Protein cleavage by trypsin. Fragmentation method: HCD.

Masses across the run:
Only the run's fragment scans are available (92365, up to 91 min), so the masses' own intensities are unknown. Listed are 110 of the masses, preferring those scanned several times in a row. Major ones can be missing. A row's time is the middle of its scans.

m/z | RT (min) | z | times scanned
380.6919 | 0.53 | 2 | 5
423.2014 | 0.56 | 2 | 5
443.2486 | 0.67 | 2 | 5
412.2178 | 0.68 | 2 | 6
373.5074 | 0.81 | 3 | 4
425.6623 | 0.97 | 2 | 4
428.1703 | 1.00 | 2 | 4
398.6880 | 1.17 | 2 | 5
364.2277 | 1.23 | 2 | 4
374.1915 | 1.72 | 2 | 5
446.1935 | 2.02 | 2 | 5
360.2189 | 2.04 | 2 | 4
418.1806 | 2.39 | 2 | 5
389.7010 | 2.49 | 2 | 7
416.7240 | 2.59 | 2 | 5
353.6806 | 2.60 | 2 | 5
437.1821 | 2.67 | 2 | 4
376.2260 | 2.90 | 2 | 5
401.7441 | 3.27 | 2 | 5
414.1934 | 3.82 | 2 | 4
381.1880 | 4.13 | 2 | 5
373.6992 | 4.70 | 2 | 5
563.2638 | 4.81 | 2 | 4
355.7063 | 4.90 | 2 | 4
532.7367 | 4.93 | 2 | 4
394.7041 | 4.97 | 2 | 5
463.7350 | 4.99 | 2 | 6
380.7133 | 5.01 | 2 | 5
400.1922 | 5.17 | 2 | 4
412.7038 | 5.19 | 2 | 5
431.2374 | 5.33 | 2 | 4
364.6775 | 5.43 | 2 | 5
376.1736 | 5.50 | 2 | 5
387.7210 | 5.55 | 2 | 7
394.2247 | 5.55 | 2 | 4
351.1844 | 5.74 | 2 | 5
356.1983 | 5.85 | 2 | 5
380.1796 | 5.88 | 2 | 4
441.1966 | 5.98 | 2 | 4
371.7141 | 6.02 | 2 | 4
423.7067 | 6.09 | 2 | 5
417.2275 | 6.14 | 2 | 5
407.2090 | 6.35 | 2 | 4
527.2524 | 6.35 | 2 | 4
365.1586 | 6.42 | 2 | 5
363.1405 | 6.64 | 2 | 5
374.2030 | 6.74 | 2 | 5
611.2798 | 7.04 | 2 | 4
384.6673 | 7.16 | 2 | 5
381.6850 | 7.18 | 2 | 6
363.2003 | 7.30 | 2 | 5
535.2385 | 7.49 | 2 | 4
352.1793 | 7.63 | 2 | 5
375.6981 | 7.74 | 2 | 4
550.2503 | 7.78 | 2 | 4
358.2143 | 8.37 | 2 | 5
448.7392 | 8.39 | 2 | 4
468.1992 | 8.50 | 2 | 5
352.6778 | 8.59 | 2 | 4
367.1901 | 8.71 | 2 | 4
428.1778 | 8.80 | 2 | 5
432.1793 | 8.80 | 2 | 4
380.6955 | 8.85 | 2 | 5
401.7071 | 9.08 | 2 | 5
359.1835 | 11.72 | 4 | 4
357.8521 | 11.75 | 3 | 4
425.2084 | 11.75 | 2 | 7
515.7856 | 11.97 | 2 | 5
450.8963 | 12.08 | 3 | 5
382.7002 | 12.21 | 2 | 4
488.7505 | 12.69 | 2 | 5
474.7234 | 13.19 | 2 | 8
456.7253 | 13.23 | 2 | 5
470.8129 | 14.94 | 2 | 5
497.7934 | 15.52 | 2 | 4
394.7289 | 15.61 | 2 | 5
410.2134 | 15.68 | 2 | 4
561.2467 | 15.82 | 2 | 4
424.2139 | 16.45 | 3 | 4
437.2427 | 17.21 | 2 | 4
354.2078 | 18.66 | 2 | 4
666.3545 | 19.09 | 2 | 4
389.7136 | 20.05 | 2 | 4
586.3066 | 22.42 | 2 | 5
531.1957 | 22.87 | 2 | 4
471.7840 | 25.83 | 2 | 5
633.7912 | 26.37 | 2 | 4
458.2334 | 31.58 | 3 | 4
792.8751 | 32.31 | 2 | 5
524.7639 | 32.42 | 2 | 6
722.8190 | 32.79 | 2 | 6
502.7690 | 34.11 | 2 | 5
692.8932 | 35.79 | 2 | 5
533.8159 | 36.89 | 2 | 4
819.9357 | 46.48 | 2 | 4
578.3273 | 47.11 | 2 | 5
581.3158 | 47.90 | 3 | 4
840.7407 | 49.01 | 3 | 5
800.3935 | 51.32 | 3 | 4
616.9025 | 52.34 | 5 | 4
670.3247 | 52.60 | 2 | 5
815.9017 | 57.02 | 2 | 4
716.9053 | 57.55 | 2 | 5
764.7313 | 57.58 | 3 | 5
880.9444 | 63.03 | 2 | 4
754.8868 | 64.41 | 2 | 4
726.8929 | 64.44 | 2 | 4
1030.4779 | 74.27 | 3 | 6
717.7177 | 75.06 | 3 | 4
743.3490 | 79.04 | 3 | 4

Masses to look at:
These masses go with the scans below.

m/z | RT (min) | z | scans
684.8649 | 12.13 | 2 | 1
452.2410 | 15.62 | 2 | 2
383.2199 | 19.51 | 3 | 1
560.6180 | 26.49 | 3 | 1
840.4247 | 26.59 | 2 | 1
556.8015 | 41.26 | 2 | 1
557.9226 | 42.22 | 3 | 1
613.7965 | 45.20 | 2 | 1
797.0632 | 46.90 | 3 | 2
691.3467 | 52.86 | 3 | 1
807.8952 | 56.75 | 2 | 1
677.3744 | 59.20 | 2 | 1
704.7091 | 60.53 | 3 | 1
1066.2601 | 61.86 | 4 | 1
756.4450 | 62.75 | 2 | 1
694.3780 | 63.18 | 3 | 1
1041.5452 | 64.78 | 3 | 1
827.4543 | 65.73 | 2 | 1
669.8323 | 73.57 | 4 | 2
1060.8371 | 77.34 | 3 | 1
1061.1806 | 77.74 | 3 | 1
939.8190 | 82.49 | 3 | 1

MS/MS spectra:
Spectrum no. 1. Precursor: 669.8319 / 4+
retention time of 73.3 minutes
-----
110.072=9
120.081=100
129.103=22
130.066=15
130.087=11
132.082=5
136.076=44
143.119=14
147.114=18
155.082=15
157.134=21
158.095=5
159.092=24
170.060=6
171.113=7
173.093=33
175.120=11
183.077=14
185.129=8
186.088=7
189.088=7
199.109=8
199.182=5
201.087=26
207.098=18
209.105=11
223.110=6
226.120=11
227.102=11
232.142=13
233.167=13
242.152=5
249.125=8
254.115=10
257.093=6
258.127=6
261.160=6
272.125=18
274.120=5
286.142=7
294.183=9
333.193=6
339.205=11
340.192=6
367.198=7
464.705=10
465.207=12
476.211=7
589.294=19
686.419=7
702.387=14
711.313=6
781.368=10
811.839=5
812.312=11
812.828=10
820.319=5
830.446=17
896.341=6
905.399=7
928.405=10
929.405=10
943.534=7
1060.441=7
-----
Fragment assignments: no assignments
Proposed peptide: unassigned

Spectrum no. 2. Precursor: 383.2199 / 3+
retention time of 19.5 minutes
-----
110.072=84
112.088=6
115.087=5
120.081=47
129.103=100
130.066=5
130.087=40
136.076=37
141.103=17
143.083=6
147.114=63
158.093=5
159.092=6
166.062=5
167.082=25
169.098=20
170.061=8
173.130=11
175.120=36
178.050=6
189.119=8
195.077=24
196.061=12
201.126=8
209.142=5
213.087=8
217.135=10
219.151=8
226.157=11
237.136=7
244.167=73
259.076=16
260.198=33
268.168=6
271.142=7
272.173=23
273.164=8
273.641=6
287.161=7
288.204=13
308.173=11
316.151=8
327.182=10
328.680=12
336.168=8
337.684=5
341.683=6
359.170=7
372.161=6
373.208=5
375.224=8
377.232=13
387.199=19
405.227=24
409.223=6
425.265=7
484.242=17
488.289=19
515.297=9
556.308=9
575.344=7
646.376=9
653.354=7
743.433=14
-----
Fragment assignments: 147.114 = y1 +K, 260.198 = y2 +L, 375.224 = y3 +D, 575.344 = y5 +TV, 646.376 = y6 +A, 743.433 = y7 +P, 169.098 = b2 +PA, 268.168 = b3 +V, 405.227 = b4 +H, 287.161 = b6²⁺ +PA, 337.684 = b7²⁺ +T, 129.103 = y1-H2O, 130.087 = y1-NH3, 328.680 = b7-H2O²⁺, 141.103 = a2, 377.232 = a4, 308.173 = AVH internal, 316.151 = TVD internal, 484.242 = PATVD internal, 110.072 = H immonium
Proposed peptide: PAVHPATVDLK
Estimated confidence: 99%
Not ruled out: none close

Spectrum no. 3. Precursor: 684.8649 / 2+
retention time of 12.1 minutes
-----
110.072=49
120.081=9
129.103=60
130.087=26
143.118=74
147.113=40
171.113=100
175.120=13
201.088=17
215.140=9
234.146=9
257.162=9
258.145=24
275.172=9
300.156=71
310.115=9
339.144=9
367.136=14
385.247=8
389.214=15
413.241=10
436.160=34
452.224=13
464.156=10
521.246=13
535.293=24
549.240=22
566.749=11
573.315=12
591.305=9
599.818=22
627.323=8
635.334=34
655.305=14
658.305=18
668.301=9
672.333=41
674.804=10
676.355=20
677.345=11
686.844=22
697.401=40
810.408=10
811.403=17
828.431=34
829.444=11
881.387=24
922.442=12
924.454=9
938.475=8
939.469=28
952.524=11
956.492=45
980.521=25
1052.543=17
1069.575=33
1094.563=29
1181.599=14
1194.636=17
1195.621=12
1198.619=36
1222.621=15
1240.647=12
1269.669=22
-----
Fragment assignments: 147.113 = y1 +K, 275.172 = y2 +Q, 389.214 = y3 +N, 672.333 = y6 +PGE, 828.431 = y7 +R, 956.492 = y8 +Q, 1069.575 = y9 +I, 535.293 = y9²⁺, 1198.619 = y10 +E, 599.818 = y10²⁺, 1269.669 = y11 +A, 635.334 = y11²⁺, 171.113 = b2 +VA, 300.156 = b3 +E, 413.241 = b4 +I, 697.401 = b6 +QR, 980.521 = b9 +PGE, 1094.563 = b10 +N, 1222.621 = b11 +Q, 129.103 = y1-H2O, 130.087 = y1-NH3, 257.162 = y2-H2O, 258.145 = y2-NH3, 655.305 = y6-NH3, 811.403 = y7-NH3, 938.475 = y8-H2O, 939.469 = y8-NH3, 1052.543 = y9-NH3, 1181.599 = y10-NH3, 591.305 = y10-NH3²⁺, 143.118 = a2, 385.247 = a4, 952.524 = a9, 676.355 = parent-NH3²⁺, 201.088 = AE internal
Proposed peptide: VAEIQRPGENQK
Estimated confidence: 99%
Not ruled out: none close

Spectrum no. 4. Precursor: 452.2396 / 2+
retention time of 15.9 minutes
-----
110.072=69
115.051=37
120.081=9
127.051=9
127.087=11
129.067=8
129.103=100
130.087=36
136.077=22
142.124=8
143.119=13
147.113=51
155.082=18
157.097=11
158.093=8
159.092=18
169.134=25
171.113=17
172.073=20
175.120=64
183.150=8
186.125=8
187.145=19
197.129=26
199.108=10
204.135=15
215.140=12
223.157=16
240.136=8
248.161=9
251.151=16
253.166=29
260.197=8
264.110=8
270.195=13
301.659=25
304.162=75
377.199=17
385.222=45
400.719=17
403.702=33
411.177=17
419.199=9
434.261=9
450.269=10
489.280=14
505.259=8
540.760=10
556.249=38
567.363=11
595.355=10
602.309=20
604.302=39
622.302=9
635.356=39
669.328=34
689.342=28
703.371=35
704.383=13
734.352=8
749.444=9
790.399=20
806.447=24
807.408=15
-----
Fragment assignments: 175.120 = y1 +R, 377.199 = y3 +MA, 505.259 = y4 +Q, 602.309 = y5 +P, 301.659 = y5²⁺, 689.342 = y6 +S, 790.399 = y7 +T, 215.140 = b2 +LT, 158.093 = y1-NH3, 197.129 = b2-H2O, 187.145 = a2
Proposed peptide: LTSPQMAR
Estimated confidence: 99%
Not ruled out: none close

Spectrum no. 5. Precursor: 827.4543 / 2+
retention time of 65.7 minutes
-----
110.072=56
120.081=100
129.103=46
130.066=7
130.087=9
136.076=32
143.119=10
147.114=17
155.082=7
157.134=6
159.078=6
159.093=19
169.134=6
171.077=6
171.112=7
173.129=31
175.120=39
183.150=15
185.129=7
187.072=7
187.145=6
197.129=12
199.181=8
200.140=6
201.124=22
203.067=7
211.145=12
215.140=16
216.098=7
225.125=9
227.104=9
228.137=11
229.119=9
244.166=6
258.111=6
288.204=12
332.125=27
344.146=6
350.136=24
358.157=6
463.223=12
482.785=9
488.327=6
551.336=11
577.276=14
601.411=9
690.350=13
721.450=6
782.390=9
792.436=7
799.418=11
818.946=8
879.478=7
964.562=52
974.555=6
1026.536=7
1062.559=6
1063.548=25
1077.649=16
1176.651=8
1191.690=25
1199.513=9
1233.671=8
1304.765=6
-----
Fragment assignments: 175.120 = y1 +R, 288.204 = y2 +L, 488.327 = y4 +SL, 601.411 = y5 +I, 964.562 = y8 +HPE, 482.785 = y8²⁺, 1077.649 = y9 +L, 1191.690 = y10 +N, 1304.765 = y11 +L, 203.067 = b2 +DS, 350.136 = b3 +F, 463.223 = b4 +L, 690.350 = b6 +NL, 332.125 = b3-H2O, 818.946 = parent-NH3²⁺, 173.129 = IS-CO internal, 200.140 = LN-CO internal, 201.124 = IS internal, 227.104 = PE internal, 228.137 = LN internal, 110.072 = H immonium, 120.081 = F immonium
Proposed peptide: DSFLNLHPEISLLR
Estimated confidence: 99%
Not ruled out: none close

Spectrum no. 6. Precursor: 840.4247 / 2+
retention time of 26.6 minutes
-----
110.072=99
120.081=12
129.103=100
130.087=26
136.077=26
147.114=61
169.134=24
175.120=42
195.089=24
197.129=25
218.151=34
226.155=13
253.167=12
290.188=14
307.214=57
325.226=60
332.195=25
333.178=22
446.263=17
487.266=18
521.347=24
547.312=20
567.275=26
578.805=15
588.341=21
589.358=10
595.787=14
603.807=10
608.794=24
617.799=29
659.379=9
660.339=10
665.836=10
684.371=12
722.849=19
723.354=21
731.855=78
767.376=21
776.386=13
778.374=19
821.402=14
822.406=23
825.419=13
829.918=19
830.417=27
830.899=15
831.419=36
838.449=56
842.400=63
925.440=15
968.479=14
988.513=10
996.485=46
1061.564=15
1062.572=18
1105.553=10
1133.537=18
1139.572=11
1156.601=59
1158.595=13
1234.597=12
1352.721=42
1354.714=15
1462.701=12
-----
Fragment assignments: no assignments
Proposed peptide: no reliable match

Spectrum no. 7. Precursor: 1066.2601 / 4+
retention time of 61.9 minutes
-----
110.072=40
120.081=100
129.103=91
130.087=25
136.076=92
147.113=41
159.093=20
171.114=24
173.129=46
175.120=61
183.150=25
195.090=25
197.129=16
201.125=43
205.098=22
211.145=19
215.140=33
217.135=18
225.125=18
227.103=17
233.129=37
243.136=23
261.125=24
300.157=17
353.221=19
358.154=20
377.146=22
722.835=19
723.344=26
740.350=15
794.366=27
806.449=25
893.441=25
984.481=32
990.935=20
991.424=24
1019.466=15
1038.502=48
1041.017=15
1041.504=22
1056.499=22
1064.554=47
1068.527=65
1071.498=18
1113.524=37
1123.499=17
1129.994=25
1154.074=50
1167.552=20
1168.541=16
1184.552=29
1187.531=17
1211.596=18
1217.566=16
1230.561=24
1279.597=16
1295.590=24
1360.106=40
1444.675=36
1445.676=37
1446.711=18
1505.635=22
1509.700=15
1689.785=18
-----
Fragment assignments: no assignments
Proposed peptide: no reliable match

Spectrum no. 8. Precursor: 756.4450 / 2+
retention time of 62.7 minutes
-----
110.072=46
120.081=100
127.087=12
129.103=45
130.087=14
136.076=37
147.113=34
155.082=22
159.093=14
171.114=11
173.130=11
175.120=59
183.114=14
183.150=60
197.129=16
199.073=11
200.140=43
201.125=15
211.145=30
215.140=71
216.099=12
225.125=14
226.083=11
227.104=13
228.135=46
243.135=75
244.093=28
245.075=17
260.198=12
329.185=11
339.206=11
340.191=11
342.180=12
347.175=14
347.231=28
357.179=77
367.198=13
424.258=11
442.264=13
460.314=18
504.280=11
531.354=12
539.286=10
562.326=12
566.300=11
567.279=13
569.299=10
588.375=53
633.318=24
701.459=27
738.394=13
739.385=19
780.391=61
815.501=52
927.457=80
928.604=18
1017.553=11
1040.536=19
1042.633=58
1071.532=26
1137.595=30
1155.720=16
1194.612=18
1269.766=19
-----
Fragment assignments: 147.113 = y1 +K, 260.198 = y2 +I, 347.231 = y3 +S, 460.314 = y4 +L, 531.354 = y5 +A, 588.375 = y6 +G, 701.459 = y7 +I, 815.501 = y8 +N, 1042.633 = y10 +NL, 1155.720 = y11 +L, 1269.766 = y12 +N, 243.135 = b2 +IE, 357.179 = b3 +N, 129.103 = y1-H2O, 130.087 = y1-NH3, 225.125 = b2-H2O, 566.300 = b5-H2O, 567.279 = b5-NH3, 215.140 = a2, 329.185 = a3, 342.180 = NLN internal
Proposed peptide: IENLNLNIGALSIK
Estimated confidence: 99%
Not ruled out: none close

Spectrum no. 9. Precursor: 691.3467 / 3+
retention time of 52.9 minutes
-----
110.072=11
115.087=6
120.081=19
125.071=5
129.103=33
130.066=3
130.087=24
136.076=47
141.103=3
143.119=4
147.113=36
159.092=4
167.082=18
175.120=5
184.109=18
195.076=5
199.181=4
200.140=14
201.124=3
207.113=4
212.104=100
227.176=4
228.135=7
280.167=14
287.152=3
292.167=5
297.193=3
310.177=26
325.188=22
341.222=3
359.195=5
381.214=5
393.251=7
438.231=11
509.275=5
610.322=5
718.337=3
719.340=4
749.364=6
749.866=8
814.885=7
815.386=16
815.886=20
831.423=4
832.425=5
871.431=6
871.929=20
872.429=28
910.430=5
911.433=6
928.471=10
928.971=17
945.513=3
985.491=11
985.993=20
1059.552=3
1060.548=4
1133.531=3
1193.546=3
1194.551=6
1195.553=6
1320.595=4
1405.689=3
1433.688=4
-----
Fragment assignments: 147.113 = y1 +K, 359.195 = y3 +PD, 212.104 = b2 +NP, 129.103 = y1-H2O, 130.087 = y1-NH3, 195.076 = b2-NH3, 184.109 = a2, 110.072 = H immonium, 159.092 = W immonium
Proposed peptide: NPSGIDILHHIENWSPDK
Estimated confidence: 60%
Not ruled out: none close

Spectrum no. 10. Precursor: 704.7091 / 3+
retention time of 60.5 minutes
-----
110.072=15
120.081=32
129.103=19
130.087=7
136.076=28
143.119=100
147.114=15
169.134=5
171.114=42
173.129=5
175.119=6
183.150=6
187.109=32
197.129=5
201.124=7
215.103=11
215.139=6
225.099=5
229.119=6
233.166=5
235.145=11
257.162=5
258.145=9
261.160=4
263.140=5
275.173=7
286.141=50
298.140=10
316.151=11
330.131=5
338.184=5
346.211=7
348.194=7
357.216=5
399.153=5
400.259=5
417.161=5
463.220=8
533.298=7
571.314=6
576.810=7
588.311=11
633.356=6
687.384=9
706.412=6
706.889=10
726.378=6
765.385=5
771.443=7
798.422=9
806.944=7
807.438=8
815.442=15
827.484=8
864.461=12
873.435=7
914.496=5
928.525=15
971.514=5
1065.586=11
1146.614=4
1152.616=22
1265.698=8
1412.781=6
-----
Fragment assignments: 147.114 = y1 +K, 275.173 = y2 +Q, 346.211 = y3 +A, 588.311 = y5 +NQ, 687.384 = y6 +V, 815.442 = y7 +Q, 928.525 = y8 +I, 1065.586 = y9 +H, 533.298 = y9²⁺, 1152.616 = y10 +S, 576.810 = y10²⁺, 1265.698 = y11 +I, 633.356 = y11²⁺, 1412.781 = y12 +F, 706.889 = y12²⁺, 806.944 = y14²⁺ +SL, 864.461 = y15²⁺ +D, 971.514 = y17²⁺ +DV, 171.114 = b2 +GL, 286.141 = b3 +D, 129.103 = y1-H2O, 130.087 = y1-NH3, 257.162 = y2-H2O, 798.422 = y7-NH3, 143.119 = a2, 258.145 = a3, 173.129 = SL-CO internal, 187.109 = DV-CO internal, 201.124 = SL internal, 215.103 = DV internal, 225.099 = SH internal, 229.119 = LD internal, 233.166 = LF-CO internal, 261.160 = LF internal, 298.140 = DSL-H2O internal, 316.151 = DSL internal, 330.131 = DVD internal, 338.184 = ISH internal, 348.194 = SLF internal, 417.161 = DVDS internal, 463.220 = DSLF internal, 110.072 = H immonium, 120.081 = F immonium
Proposed peptide: GLDVDSLFISHIQVNQAQK
Estimated confidence: 65%
Not ruled out: GLDVDALYISHIQVNQAQK (30%)

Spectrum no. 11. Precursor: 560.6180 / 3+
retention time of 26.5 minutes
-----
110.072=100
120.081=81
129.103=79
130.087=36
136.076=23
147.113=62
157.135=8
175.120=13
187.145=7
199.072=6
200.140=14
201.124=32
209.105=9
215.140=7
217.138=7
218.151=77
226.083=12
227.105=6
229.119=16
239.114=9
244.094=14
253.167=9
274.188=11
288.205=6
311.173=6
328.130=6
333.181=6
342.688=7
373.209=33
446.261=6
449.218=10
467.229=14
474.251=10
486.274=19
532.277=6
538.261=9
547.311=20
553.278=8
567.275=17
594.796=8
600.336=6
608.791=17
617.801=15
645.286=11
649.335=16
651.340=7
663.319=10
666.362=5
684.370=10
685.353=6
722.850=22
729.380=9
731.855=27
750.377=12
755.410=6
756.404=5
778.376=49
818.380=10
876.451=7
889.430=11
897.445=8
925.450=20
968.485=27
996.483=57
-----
Fragment assignments: no assignments
Proposed peptide: none found

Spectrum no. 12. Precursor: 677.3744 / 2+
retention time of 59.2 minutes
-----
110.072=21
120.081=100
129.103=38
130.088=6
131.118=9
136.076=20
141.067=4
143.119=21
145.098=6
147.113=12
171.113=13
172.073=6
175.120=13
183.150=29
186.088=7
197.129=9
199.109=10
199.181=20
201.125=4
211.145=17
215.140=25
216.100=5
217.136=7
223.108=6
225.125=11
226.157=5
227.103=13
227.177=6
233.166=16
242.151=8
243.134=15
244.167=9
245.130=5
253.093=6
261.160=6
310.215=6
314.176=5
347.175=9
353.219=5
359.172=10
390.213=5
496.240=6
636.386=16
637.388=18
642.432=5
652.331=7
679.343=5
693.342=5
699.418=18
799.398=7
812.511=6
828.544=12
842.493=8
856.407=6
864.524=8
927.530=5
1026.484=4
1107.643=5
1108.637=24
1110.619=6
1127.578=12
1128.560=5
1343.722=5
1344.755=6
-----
Fragment assignments: 147.113 = y1 +K, 496.240 = y4 +GEY, 652.331 = y6 +GV, 799.398 = y7 +F, 1127.578 = y11, 227.177 = b2 +LL, 129.103 = y1-H2O, 130.088 = y1-NH3, 353.219 = b4-H2O, 199.181 = a2, 216.100 = GSA internal, 120.081 = F immonium, 136.076 = Y immonium
Proposed peptide: LLGSALFGVGEYK
Estimated confidence: 90%
Not ruled out: none close

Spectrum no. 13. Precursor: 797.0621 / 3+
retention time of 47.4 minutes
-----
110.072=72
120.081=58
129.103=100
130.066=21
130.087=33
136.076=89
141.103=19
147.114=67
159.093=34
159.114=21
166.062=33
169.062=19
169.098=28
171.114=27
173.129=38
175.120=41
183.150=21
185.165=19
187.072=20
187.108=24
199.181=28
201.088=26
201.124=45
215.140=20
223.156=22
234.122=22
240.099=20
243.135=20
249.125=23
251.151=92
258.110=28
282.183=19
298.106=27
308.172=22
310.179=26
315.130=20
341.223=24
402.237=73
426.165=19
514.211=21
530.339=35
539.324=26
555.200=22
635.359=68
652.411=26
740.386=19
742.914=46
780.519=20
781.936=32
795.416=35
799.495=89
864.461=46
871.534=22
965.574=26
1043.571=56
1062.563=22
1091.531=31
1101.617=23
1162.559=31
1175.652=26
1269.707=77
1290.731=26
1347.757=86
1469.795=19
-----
Fragment assignments: 147.114 = y1 +K, 402.237 = y4 +PAS, 871.534 = y8, 1101.617 = y10 +TE, 1269.707 = y12 +PA, 635.359 = y12²⁺, 1469.795 = y14 +AE, 187.072 = b2 +EG, 129.103 = y1-H2O, 130.087 = y1-NH3, 169.062 = b2-H2O, 298.106 = b3-H2O, 426.165 = b4-H2O, 315.130 = GEQ internal, 120.081 = F immonium
Proposed peptide: EGEQEFTVAEPATEDIIKPASK
Estimated confidence: 90%
Not ruled out: none close

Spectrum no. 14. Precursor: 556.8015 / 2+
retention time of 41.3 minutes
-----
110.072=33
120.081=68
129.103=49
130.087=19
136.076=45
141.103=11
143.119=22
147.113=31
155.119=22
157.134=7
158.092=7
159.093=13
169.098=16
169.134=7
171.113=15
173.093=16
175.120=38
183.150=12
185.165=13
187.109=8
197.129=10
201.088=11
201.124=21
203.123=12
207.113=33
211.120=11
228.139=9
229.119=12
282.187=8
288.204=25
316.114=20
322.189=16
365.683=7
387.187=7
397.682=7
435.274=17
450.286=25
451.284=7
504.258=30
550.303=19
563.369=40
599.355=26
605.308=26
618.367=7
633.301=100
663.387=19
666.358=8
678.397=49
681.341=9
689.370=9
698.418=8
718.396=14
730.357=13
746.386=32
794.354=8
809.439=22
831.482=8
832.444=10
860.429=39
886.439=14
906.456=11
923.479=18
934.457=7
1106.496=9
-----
Fragment assignments: 175.120 = y1 +R, 288.204 = y2 +L, 599.355 = y5 +PVD, 698.418 = y6 +V, 201.088 = b2 +AE, 316.114 = b3 +D, 158.092 = y1-NH3, 173.093 = a2
Proposed peptide: AEDVVPVDLR
Estimated confidence: 80%
Not ruled out: none close
Further peaks fit a co-eluting peptide: ARFEELNMDLFRK [z=3] - 147.113 = y1, 450.286 = y3, 504.258 = b4, 563.369 = y4, 633.301 = b5, 678.397 = y5, 746.386 = b6, 809.439 = y6, 860.429 = b7, 923.479 = y7, 1106.496 = b9

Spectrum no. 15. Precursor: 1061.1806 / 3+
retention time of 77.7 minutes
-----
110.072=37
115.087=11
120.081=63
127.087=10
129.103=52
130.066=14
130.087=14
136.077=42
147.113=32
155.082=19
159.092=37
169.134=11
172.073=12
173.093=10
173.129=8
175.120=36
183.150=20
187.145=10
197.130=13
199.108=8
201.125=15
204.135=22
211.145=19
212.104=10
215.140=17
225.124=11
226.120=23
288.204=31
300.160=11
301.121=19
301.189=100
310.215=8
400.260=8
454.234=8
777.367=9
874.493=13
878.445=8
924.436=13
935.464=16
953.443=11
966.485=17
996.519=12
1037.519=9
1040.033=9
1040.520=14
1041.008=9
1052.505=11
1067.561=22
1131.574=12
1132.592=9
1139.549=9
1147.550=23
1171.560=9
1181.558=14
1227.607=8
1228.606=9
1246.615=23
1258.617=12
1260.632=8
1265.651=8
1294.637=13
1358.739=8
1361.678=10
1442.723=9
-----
Fragment assignments: 147.113 = y1 +K, 204.135 = y2 +G, 777.367 = y7, 924.436 = y8 +F, 1037.519 = y9 +I, 1171.560 = y20²⁺, 953.443 = b9, 1052.505 = b10 +V, 1181.558 = b11 +E, 1294.637 = b12 +L, 129.103 = y1-H2O, 130.087 = y1-NH3, 110.072 = H immonium, 120.081 = F immonium, 159.092 = W immonium
Proposed peptide: SVTLHDEGNVELWDLSSNFIFTEEDVGK as its M+1 isotope
Estimated confidence: 85%
Not ruled out: none close

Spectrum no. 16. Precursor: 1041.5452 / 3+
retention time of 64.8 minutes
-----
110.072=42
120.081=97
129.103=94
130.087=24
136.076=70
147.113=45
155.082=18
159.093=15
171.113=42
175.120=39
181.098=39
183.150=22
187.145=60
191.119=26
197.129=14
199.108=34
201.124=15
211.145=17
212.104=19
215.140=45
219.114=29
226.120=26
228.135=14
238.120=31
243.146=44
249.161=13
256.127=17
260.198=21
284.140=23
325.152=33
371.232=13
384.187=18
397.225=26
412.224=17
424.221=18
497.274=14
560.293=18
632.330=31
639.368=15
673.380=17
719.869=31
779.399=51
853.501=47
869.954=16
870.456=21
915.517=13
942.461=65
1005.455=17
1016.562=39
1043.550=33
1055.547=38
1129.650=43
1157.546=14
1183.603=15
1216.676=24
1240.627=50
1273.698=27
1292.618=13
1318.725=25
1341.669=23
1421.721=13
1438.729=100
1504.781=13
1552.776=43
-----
Fragment assignments: 147.113 = y1 +K, 260.198 = y2 +I, 632.330 = y5 +NEE, 779.399 = y6 +F, 942.461 = y7 +Y, 1055.547 = y8 +L, 1183.603 = y9 +Q, 1240.627 = y10 +G, 1341.669 = y11 +T, 1438.729 = y12 +P, 719.869 = y12²⁺, 1552.776 = y13 +N, 201.124 = b2 +TV, 853.501 = b7, 1016.562 = b8 +Y, 1129.650 = b9 +I, 1216.676 = b10 +S, 1273.698 = b11 +G, 129.103 = y1-H2O, 130.087 = y1-NH3, 371.232 = y3-H2O, 155.082 = GP internal, 171.113 = PT-CO internal, 181.098 = PT-H2O internal, 199.108 = PT internal, 212.104 = NP internal, 284.140 = PW internal, 384.187 = PTGQ internal, 397.225 = PWI internal, 412.224 = PTVN internal, 497.274 = PTGQL internal, 560.293 = PWIY internal, 120.081 = F immonium, 136.076 = Y immonium, 159.093 = W immonium
Proposed peptide: TVNK(+14.02)PWIYISGPTVNPTGQLYFNEEIK
Estimated confidence: 75%
Not ruled out: none close

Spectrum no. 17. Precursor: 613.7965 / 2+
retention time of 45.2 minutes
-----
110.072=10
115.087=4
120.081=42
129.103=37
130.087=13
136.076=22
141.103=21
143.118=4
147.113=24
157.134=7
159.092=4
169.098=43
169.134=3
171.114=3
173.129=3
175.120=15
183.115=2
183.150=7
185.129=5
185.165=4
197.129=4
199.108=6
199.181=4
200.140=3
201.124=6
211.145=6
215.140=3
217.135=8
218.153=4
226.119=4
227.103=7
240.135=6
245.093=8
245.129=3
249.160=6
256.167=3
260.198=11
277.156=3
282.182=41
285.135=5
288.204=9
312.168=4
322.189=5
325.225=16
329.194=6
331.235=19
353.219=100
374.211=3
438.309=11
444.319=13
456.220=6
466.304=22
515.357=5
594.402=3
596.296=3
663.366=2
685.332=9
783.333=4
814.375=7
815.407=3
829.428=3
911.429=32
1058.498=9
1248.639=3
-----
Fragment assignments: 175.120 = y1 +R, 322.189 = y2 +F, 685.332 = y5 +YAE, 814.375 = y6 +E, 911.429 = y7 +P, 456.220 = y7²⁺, 1058.498 = y8 +F, 169.098 = b2 +AP, 141.103 = a2, 120.081 = F immonium, 136.076 = Y immonium
Proposed peptide: APFPEYAEFR
Estimated confidence: 99%
Not ruled out: none close

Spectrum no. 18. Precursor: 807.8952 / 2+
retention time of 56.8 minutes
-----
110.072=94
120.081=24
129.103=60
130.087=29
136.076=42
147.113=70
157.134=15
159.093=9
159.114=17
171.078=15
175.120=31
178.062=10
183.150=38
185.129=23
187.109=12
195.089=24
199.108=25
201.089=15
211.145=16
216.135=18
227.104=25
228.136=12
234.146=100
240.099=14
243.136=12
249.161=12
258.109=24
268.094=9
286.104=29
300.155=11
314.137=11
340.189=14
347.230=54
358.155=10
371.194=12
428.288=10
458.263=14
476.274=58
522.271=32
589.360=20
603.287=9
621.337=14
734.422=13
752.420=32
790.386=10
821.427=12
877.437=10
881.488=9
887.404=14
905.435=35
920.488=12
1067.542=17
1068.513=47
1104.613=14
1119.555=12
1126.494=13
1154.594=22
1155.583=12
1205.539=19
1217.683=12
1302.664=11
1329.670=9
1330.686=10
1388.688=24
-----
Fragment assignments: 175.120 = y1 +R, 522.271 = y4 +PSY, 621.337 = y5 +V, 734.422 = y6 +L, 881.488 = y7 +F, 1067.542 = y9 +GE, 1154.594 = y10 +S, 1388.688 = y12 +SF, 227.104 = b2 +PE, 314.137 = b3 +S, 199.108 = a2, 120.081 = F immonium, 136.076 = Y immonium
Proposed peptide: PESFSGEFLVPSYR
Estimated confidence: 99%
Not ruled out: none close

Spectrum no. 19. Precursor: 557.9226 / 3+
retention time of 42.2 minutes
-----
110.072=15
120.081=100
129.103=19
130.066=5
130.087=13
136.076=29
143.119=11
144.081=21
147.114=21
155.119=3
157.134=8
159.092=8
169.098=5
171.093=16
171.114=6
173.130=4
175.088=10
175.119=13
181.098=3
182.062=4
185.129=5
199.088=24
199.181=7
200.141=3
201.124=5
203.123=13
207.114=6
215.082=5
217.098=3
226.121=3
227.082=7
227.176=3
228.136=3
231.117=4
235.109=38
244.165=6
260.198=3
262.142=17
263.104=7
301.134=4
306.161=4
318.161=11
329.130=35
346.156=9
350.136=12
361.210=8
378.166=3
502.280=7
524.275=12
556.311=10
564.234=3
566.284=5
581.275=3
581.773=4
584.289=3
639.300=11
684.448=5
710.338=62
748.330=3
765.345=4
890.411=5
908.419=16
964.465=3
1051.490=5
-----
Fragment assignments: 147.114 = y1 +K, 260.198 = y2 +I, 964.465 = y8, 1051.490 = y9 +S, 263.104 = b2 +DF, 129.103 = y1-H2O, 130.087 = y1-NH3, 581.275 = y10-H2O²⁺, 581.773 = y10-NH3²⁺, 235.109 = a2, 110.072 = H immonium, 120.081 = F immonium, 136.076 = Y immonium
Proposed peptide: DFMVQSHDASYMIK
Estimated confidence: 90%
Not ruled out: none close

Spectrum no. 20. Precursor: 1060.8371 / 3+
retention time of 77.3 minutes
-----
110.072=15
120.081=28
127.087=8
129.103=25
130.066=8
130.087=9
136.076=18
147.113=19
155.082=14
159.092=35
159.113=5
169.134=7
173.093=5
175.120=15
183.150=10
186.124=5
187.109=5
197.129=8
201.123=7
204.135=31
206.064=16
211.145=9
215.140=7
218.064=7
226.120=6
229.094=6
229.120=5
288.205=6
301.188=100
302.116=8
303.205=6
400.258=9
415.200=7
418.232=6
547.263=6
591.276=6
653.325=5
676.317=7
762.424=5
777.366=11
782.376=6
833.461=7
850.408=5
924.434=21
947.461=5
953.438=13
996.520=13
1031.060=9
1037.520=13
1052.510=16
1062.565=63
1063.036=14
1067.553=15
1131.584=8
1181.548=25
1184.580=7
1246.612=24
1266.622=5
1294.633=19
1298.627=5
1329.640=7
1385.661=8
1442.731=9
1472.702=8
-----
Fragment assignments: 147.113 = y1 +K, 204.135 = y2 +G, 303.205 = y3 +V, 418.232 = y4 +D, 676.317 = y6 +EE, 777.366 = y7 +T, 924.434 = y8 +F, 1037.520 = y9 +I, 1184.580 = y10 +F, 1298.627 = y11 +N, 1385.661 = y12 +S, 1472.702 = y13 +S, 187.109 = b2 +SV, 653.325 = b6, 782.376 = b7 +E, 953.438 = b9 +GN, 1052.510 = b10 +V, 1181.548 = b11 +E, 591.276 = b11²⁺, 1294.633 = b12 +L, 129.103 = y1-H2O, 130.087 = y1-NH3, 186.124 = y2-H2O, 159.113 = a2, 415.200 = LWD internal, 110.072 = H immonium, 120.081 = F immonium, 159.092 = W immonium
Proposed peptide: SVTLHDEGNVELWDLSSNFIFTEEDVGK
Estimated confidence: 99%
Not ruled out: none close

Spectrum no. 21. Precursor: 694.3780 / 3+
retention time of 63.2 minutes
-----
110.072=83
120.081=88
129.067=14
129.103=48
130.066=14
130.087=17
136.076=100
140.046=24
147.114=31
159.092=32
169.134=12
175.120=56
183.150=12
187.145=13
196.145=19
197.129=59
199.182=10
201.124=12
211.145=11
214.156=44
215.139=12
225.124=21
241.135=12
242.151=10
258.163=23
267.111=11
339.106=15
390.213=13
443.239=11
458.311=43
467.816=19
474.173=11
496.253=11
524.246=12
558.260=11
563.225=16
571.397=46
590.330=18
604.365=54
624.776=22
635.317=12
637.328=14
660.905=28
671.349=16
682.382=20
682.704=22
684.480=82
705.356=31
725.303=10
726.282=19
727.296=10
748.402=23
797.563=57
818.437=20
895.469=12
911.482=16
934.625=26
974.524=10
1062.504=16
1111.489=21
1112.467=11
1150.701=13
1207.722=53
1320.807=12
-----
Fragment assignments: no assignments
Proposed peptide: unknown

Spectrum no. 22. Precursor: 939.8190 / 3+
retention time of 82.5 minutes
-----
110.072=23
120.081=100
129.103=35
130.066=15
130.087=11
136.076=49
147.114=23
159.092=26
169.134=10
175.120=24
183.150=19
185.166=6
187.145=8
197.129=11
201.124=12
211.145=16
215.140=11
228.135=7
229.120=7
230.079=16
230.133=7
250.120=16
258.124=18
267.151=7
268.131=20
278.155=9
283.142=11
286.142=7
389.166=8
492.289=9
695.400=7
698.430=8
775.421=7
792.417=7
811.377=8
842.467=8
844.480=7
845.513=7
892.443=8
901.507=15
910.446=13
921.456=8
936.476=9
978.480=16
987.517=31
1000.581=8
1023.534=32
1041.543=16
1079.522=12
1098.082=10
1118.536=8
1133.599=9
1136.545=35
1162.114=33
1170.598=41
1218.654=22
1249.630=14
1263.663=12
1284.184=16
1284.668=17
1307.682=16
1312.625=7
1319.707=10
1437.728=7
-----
Fragment assignments: 147.114 = y1 +K, 278.155 = y2 +M, 492.289 = y4 +TL, 792.417 = y6 +NW, 921.456 = y7 +E, 978.480 = y8 +G, 1079.522 = y9 +T, 1136.545 = y10 +G, 1249.630 = y11 +L, 230.079 = b2 +DN, 811.377 = b7, 910.446 = b8 +V, 1023.534 = b9 +I, 1170.598 = b10 +F, 129.103 = y1-H2O, 130.087 = y1-NH3, 1118.536 = y10-H2O, 892.443 = b8-H2O, 1437.728 = b13-H2O, 169.134 = VP-CO internal, 187.145 = TL-CO internal, 197.129 = VP internal, 201.124 = TV internal, 215.140 = TL internal, 268.131 = PST-H2O internal, 286.142 = PST internal, 110.072 = H immonium, 120.081 = F immonium, 159.092 = W immonium
Proposed peptide: DNVPFHTVIFPSTLLGTGENWTLMK
Estimated confidence: 90%
Not ruled out: none close

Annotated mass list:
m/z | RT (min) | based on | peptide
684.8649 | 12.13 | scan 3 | VAEIQRPGENQK
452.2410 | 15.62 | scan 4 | LTSPQMAR
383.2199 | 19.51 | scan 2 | PAVHPATVDLK
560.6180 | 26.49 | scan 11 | no label
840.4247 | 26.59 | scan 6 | no label
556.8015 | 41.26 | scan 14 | AEDVVPVDLR (uncertain)
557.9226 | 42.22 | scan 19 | DFMVQSHDASYMIK
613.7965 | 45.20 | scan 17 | APFPEYAEFR
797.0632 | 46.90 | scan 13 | EGEQEFTVAEPATEDIIKPASK
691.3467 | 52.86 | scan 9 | NPSGIDILHHIENWSPDK (uncertain)
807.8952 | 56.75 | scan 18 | PESFSGEFLVPSYR
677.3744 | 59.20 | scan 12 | LLGSALFGVGEYK
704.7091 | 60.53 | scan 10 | GLDVDSLFISHIQVNQAQK (uncertain)
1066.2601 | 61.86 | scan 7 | no label
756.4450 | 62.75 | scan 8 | IENLNLNIGALSIK
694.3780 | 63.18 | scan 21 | no label
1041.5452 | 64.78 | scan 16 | TVNK(+14.02)PWIYISGPTVNPTGQLYFNEEIK (uncertain)
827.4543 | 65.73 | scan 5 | DSFLNLHPEISLLR
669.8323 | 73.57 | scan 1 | no label
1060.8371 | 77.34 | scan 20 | SVTLHDEGNVELWDLSSNFIFTEEDVGK
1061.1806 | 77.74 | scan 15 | SVTLHDEGNVELWDLSSNFIFTEEDVGK as its M+1 isotope
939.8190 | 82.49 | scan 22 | DNVPFHTVIFPSTLLGTGENWTLMK